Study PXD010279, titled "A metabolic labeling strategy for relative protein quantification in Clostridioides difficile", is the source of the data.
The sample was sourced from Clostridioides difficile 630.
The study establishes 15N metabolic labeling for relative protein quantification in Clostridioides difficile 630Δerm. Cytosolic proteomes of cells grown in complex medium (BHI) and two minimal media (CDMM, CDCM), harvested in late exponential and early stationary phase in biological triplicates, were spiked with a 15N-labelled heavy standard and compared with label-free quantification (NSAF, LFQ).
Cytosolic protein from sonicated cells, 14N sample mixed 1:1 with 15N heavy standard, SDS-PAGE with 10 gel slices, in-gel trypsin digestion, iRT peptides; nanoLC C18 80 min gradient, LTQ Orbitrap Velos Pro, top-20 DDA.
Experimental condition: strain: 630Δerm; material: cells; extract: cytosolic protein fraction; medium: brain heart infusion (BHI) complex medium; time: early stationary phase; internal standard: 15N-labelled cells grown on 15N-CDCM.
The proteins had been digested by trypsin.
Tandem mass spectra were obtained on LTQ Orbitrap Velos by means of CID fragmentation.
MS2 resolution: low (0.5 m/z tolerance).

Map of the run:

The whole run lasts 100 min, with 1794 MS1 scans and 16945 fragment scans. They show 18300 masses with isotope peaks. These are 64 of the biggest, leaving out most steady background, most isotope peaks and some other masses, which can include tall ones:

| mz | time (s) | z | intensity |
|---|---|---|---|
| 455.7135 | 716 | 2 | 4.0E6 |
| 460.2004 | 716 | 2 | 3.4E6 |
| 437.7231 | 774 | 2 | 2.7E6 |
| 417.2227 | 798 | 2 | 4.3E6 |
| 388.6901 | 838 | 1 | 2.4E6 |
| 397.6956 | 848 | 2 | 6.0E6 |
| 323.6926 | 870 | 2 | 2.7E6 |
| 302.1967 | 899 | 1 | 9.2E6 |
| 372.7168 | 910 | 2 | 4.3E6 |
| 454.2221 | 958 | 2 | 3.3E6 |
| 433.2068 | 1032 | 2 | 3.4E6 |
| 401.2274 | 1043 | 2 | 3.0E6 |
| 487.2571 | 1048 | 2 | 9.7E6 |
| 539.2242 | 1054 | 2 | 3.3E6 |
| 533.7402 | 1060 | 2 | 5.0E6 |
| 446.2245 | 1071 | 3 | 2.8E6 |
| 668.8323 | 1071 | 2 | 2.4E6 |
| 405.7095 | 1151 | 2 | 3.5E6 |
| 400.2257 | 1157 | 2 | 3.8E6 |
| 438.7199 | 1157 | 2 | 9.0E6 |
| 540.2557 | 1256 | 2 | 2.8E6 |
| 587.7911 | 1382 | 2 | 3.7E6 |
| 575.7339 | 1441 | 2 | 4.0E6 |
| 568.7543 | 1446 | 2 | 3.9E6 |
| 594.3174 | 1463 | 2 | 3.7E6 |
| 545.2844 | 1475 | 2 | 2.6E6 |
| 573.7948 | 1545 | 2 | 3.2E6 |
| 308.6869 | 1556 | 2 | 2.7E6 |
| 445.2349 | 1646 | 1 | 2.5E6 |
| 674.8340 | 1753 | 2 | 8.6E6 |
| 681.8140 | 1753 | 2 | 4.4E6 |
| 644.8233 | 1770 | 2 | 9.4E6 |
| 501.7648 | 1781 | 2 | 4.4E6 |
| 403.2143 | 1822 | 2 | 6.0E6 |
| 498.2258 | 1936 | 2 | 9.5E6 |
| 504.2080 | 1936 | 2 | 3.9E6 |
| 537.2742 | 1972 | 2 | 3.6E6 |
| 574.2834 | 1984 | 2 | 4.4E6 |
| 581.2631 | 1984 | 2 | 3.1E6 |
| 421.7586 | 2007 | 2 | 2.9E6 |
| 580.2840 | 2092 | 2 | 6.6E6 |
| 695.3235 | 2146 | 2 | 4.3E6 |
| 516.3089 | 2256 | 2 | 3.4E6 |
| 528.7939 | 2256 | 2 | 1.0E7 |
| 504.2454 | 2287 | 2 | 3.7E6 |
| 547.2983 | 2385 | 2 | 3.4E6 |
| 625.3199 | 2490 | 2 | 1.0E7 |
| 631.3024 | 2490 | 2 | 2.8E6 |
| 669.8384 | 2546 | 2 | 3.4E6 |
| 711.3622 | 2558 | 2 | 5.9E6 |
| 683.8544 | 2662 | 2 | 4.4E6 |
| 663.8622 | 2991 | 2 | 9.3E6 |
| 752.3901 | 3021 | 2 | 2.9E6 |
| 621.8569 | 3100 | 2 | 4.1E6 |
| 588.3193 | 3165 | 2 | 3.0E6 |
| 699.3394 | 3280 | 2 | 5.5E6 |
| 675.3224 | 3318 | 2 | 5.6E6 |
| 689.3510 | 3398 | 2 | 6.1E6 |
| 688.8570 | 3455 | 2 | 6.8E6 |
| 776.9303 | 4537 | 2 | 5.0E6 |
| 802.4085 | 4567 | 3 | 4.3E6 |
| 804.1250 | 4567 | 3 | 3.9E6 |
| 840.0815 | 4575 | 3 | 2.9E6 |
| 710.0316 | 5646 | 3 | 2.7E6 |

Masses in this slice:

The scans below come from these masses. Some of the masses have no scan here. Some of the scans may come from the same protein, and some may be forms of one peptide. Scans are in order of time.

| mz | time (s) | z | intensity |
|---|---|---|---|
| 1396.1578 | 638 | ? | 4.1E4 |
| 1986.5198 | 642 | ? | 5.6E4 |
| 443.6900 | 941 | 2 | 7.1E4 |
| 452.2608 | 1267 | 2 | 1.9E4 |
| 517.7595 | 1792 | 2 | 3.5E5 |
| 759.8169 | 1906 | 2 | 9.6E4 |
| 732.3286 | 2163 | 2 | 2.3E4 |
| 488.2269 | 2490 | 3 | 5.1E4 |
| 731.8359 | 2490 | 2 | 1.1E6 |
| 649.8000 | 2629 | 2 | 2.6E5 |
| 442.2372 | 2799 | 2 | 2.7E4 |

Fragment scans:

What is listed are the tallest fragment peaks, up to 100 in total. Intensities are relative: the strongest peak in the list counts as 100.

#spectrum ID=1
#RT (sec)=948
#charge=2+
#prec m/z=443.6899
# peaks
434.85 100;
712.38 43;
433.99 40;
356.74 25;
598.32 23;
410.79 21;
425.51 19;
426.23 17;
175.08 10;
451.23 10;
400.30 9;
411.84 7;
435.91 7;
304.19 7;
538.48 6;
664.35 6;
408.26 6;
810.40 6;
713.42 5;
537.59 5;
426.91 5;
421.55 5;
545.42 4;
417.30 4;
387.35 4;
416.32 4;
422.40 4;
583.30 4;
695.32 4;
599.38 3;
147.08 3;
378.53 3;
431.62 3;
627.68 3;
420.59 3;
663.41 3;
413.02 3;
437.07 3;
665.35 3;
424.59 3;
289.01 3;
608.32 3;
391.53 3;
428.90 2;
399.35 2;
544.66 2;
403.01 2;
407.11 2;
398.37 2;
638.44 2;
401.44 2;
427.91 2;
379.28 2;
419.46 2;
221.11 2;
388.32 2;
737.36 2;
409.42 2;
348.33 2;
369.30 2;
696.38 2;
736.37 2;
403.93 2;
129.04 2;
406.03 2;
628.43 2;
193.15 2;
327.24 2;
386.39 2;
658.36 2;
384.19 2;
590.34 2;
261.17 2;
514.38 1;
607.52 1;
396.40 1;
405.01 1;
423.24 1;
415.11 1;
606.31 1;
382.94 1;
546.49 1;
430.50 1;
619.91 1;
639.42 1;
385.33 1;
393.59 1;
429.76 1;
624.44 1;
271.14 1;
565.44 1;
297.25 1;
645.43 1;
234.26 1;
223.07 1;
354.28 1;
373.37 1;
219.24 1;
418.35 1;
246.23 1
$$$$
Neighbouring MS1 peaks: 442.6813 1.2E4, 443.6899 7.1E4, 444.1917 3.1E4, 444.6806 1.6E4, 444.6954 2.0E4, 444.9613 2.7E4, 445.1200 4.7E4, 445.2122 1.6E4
Assignment: SSNFM(ox)ER - confident
From: DNA polymerase I (polA, Q18AY7)
Fragment assignments: a(2) (147.08), b(2) or y(1) (175.08), y(2) (304.19), y(5)(2+) (356.74), y(6)(2+) (400.30), a(4) (408.26), prec-H2O(2+) (434.85), y(3) (451.23), b(5) (583.30), y(4) (598.32), y(4) M+1 (599.38), y(5) (712.38), y(5) M+1 (713.42)

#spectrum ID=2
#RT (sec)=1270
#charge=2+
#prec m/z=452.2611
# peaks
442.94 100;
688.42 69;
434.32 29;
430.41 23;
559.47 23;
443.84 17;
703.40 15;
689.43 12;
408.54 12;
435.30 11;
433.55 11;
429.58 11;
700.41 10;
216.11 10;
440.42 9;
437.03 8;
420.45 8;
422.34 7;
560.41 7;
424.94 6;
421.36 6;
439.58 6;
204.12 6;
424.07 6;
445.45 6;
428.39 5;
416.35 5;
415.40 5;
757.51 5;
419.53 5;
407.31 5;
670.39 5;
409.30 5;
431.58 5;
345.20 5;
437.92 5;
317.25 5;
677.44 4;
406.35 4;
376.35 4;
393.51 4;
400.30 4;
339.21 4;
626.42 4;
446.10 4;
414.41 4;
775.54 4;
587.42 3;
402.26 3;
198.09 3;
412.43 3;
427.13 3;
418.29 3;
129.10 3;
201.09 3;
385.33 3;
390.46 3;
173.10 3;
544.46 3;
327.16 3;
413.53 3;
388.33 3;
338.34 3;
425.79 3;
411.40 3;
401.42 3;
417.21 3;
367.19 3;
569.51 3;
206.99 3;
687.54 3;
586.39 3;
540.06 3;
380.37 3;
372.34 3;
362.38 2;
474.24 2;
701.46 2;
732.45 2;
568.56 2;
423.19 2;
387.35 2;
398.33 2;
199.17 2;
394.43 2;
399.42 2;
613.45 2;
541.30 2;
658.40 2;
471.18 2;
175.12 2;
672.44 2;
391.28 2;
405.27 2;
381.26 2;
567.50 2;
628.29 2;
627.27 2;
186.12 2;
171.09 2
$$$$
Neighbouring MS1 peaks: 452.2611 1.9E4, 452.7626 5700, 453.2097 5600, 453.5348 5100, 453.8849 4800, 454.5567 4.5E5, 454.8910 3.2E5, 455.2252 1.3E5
Assignment: SKEELLGK - confident
From: DNA polymerase I (polA, Q18AY7)
Fragment assignments: y(1)-H2O (129.10), y(2)-H2O (186.12), y(2) (204.12), b(2) (216.11), b(3)-H2O (327.16), b(3) (345.20), y(4) (430.41), y(4) M+1 (431.58), prec-H2O(2+) (442.94), b(4) (474.24), y(5) (559.47), y(5) M+1 (560.41), b(5) (587.42), y(6)-H2O (670.39), y(6) (688.42), y(6) M+1 (689.43), b(6) (700.41), b(6) M+1 (701.46), b(7) (757.51)

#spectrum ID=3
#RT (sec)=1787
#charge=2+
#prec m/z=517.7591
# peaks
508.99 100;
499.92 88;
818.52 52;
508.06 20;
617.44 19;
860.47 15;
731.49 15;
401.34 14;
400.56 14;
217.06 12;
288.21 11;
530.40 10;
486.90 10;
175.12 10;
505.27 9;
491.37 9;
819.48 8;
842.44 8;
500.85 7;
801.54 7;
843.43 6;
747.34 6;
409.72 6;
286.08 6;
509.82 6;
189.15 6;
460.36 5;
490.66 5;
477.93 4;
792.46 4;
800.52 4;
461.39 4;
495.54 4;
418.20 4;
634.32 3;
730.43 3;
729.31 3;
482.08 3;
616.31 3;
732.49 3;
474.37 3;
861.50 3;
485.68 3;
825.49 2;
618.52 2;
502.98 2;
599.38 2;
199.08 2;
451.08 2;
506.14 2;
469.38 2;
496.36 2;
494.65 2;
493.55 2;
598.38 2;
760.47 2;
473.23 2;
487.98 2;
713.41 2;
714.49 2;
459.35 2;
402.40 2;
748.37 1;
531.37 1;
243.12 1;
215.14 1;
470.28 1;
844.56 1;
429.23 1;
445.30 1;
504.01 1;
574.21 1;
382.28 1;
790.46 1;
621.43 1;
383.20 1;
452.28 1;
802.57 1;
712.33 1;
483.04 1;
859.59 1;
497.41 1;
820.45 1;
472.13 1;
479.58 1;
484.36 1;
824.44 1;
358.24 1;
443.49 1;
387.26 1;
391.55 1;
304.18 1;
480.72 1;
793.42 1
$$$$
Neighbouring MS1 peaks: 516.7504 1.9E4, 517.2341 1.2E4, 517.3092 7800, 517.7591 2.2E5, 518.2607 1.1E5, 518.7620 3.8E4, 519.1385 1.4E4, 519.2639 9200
Assignment: DTSNSELIR - confident
From: Radical SAM-superfamily protein (CD630_11580, Q18B18)
Fragment assignments: y(1) (175.12), a(2) (189.15), b(2)-H2O (199.08), b(2) (217.06), b(3)-H2O (286.08), y(2) (288.21), y(3) (401.34), y(3) M+1 (402.40), b(4) (418.20), y(8)(2+) (460.36), b(5) (505.27), b(5) M+1 (506.14), prec-H2O(2+) (508.99), y(4) (530.40), y(4) M+1 (531.37), y(5)-H2O (599.38), b(6)-H2O (616.31), y(5) (617.44), y(5) M+1 (618.52), b(6) (634.32), b(7)-H2O (729.31), b(7)-NH3 (730.43), y(6) (731.49), y(6) M+1 (732.49), b(7) (747.34), b(7) M+1 (748.37), y(7)-H2O (800.52), y(7)-NH3 (801.54), y(7)-NH3 M+1 (802.57), y(7) (818.52), y(7) M+1 (819.48), b(8)-H2O (842.44), b(8) (860.47), b(8) M+1 (861.50)

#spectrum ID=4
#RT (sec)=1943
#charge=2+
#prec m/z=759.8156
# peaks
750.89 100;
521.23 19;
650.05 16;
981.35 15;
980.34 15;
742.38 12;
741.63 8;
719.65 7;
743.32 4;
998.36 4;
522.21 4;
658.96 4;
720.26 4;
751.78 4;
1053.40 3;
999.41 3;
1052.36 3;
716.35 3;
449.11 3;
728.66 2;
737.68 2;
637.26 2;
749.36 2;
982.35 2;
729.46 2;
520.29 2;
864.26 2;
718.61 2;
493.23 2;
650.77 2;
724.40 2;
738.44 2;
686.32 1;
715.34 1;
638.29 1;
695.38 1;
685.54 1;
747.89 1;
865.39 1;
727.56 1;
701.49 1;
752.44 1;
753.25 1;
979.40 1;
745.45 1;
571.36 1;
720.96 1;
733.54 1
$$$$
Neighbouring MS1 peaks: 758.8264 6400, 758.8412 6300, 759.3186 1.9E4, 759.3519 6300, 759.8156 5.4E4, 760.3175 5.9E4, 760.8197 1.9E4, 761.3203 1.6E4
Assignment: no peptide assigned

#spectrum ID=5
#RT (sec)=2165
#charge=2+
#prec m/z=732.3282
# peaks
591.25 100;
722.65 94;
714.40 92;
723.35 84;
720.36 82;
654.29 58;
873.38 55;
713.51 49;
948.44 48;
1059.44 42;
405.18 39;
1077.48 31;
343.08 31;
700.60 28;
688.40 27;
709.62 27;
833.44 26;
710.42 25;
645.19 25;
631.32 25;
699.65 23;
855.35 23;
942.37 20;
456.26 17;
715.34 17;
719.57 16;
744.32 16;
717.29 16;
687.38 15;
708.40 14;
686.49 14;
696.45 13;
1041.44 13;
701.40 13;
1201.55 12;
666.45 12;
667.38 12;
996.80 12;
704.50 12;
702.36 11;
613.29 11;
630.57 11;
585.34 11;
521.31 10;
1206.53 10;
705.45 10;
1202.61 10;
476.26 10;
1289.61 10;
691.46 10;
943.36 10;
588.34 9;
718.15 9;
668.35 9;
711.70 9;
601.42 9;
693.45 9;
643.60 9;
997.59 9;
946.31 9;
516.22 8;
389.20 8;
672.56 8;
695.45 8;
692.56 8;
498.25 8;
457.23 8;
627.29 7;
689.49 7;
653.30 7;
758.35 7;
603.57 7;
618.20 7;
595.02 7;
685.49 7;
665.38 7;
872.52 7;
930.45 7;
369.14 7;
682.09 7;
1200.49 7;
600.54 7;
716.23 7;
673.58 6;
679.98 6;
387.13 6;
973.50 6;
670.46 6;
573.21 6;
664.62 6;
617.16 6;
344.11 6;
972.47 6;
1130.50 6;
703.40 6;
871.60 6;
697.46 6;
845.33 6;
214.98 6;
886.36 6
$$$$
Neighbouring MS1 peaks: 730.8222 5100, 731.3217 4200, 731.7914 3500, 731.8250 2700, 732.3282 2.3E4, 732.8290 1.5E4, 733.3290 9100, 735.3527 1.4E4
Assignment: GVTEEDLEN(deam)ATER - confident
From: Radical SAM-superfamily protein (CD630_11580, Q18B18)
Fragment assignments: b(4)-H2O (369.14), y(3) (405.18), y(4) (476.26), b(5)-H2O (498.25), b(5) (516.22), y(5)-H2O (573.21), y(5) (591.25), b(6)-H2O (613.29), b(6) (631.32), y(11)(2+) (654.29), y(6) (720.36), prec-H2O(2+) (723.35), b(7) (744.32), y(7) (833.44), b(8)-H2O (855.35), b(8) (873.38), y(8)-H2O (930.45), y(8) (948.44), b(10)-H2O (1041.44), b(10) (1059.44), y(9) (1077.48), y(10) (1206.53), b(12) (1289.61)

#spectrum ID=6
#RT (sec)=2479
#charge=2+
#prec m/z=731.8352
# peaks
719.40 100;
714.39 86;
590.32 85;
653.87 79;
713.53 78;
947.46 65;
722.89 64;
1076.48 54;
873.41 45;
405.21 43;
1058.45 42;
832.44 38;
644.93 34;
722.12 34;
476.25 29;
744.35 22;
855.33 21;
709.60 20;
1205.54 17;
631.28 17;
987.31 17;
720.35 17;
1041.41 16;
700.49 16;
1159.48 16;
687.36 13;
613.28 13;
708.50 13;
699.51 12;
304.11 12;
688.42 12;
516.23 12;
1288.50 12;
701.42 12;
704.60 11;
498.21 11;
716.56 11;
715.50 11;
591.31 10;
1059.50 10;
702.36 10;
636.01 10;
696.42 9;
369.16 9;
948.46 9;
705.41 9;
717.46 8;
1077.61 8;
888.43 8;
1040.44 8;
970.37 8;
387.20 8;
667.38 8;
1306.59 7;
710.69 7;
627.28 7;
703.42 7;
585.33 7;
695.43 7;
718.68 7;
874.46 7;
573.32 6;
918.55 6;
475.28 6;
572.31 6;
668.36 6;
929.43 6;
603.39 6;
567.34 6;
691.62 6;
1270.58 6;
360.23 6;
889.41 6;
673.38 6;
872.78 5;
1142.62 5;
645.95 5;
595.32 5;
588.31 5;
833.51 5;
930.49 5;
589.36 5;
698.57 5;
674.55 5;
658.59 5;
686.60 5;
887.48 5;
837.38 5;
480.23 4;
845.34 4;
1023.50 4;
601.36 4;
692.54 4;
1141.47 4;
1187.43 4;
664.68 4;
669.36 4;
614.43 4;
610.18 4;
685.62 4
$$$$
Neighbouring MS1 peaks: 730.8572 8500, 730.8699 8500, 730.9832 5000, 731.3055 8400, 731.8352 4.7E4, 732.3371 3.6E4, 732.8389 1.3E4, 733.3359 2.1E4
Against scan 5, the neutral mass is about 0.99 Da lighter. The peaks in common include that scan's b(5), b(6), b(7), b(8), y(3), y(4) and y(11)(2+).
Assignment: GVTEEDLENATER - confident
From: Radical SAM-superfamily protein (CD630_11580, Q18B18)
Fragment assignments: y(2) (304.11), y(6)(2+) (360.23), b(4)-H2O (369.16), y(3) (405.21), y(4) (476.25), b(5)-H2O (498.21), b(5) (516.23), y(5)-H2O (572.31), y(5)-NH3 (573.32), y(5) (590.32), y(5) M+1 (591.31), b(6)-H2O (613.28), b(6)-H2O M+1 (614.43), b(6) (631.28), y(11)(2+) (653.87), y(6) (719.40), y(6) M+1 (720.35), prec-H2O(2+) (722.89), b(7) (744.35), y(7) (832.44), y(7) M+1 (833.51), b(8)-H2O (855.33), b(8) (873.41), b(8) M+1 (874.46), y(8)-H2O (929.43), y(8) (947.46), y(8) M+1 (948.46), b(9)-NH3 (970.37), b(9) (987.31), b(10)-H2O (1040.44), b(10)-NH3 (1041.41), b(10) (1058.45), y(9) (1076.48), y(9) M+1 (1077.61), b(11)-H2O (1141.47), b(11) (1159.48), y(10)-H2O (1187.43), y(10) (1205.54), b(12)-H2O (1270.58), b(12) (1288.50), y(11) (1306.59)

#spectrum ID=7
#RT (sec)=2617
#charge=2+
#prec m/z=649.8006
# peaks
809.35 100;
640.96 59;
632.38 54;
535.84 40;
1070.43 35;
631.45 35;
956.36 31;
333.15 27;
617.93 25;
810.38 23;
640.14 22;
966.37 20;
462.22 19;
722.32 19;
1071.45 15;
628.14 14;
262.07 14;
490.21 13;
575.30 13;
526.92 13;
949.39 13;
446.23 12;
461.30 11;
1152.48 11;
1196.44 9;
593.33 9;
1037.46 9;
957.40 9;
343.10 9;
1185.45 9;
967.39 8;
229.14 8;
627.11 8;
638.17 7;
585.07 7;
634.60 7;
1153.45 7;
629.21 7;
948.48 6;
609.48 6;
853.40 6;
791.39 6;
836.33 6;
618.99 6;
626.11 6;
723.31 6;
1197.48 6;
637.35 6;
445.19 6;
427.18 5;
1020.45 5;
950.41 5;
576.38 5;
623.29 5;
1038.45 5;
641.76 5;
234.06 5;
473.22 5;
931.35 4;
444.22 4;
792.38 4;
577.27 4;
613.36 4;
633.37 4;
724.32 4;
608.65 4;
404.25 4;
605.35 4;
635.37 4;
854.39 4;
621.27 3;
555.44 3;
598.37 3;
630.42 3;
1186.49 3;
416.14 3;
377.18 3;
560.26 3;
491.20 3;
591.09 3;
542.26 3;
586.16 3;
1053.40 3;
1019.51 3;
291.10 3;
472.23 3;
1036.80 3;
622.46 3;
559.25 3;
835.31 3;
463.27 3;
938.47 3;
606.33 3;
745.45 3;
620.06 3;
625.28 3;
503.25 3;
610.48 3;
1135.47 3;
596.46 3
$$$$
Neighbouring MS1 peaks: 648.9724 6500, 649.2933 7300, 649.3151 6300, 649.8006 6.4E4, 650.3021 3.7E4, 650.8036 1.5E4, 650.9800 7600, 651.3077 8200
Assignment: LDNFSM(ox)EIADK - confident
From: Radical SAM-superfamily protein (CD630_11580, Q18B18)
Fragment assignments: b(2) (229.14), y(2) (262.07), y(3) (333.15), b(3) (343.10), y(4) (446.23), a(4) (462.22), b(4)-H2O (472.23), b(4)-NH3 (473.22), b(4) (490.21), b(4) M+1 (491.20), y(9)-H2O(2+) (526.92), y(9)(2+) (535.84), b(5)-H2O (559.25), b(5)-NH3 (560.26), y(5) (575.30), y(5) M+1 (576.38), b(5) (577.27), y(10)(2+) (593.33), prec-H2O(2+) (640.96), y(6) (722.32), y(6) M+1 (723.31), b(6) (724.32), y(7)-H2O (791.39), y(7) (809.35), y(7) M+1 (810.38), b(7)-H2O (835.31), b(7)-NH3 (836.33), b(7) (853.40), b(7) M+1 (854.39), b(8)-H2O (948.48), b(8)-NH3 (949.39), b(8)-NH3 M+1 (950.41), y(8) (956.36), y(8) M+1 (957.40), b(8) (966.37), b(8) M+1 (967.39), b(9)-H2O (1019.51), b(9)-NH3 (1020.45), b(9) (1037.46), b(9) M+1 (1038.45), y(9)-NH3 (1053.40), y(9) (1070.43), y(9) M+1 (1071.45), b(10)-NH3 (1135.47), b(10) (1152.48), b(10) M+1 (1153.45), y(10) (1185.45), y(10) M+1 (1186.49)

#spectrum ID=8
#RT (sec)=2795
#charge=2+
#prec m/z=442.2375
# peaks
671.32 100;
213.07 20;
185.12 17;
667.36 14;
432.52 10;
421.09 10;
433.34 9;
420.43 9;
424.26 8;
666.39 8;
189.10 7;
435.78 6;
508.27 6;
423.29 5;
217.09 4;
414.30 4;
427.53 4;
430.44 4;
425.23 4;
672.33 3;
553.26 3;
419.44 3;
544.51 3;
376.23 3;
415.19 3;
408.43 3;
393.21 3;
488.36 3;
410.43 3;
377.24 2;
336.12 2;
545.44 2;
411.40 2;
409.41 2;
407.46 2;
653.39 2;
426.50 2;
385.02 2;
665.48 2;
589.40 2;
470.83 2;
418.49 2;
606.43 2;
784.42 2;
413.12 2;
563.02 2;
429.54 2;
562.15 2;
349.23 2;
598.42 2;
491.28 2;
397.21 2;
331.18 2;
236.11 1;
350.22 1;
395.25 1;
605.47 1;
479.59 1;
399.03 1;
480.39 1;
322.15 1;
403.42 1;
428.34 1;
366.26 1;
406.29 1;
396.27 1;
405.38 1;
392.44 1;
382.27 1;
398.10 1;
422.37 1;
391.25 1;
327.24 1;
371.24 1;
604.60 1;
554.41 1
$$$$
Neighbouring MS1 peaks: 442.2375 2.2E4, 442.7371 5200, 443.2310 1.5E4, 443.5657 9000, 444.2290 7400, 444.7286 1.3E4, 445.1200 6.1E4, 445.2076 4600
Assignment: VIYDAFR - confident
From: Radical SAM-superfamily protein (CD630_11580, Q18B18)
Fragment assignments: a(2) (185.12), b(2) (213.07), y(5)(2+) (336.12), y(3) (393.21), y(4) (508.27), y(5) (671.32), y(5) M+1 (672.33)

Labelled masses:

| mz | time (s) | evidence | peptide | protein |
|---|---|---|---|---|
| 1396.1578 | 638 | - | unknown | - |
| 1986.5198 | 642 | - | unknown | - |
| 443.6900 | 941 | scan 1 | SSNFM(ox)ER | polA |
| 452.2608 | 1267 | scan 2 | SKEELLGK | polA |
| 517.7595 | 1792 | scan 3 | DTSNSELIR | Radical SAM-superfamily protein (Q18B18) |
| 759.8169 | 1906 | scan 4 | unknown | - |
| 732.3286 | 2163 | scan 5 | GVTEEDLEN(deam)ATER | Radical SAM-superfamily protein (Q18B18) |
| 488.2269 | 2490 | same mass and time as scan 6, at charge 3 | GVTEEDLENATER | Radical SAM-superfamily protein (Q18B18) |
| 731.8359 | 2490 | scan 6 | GVTEEDLENATER | Radical SAM-superfamily protein (Q18B18) |
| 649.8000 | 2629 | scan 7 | LDNFSM(ox)EIADK | Radical SAM-superfamily protein (Q18B18) |
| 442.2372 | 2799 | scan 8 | VIYDAFR | Radical SAM-superfamily protein (Q18B18) |

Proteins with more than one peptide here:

- Scans 1 and 2: 2 peptides of DNA polymerase I (polA, Q18AY7). These scans cover residues 428-435 and 784-790 of its 882 residues.
- Scans 3, 5, 6, 7 and 8: 4 peptides of Radical SAM-superfamily protein (CD630_11580, Q18B18). These scans cover residues 30-38, 347-357, 384-396 and 517-523 of its 614 residues.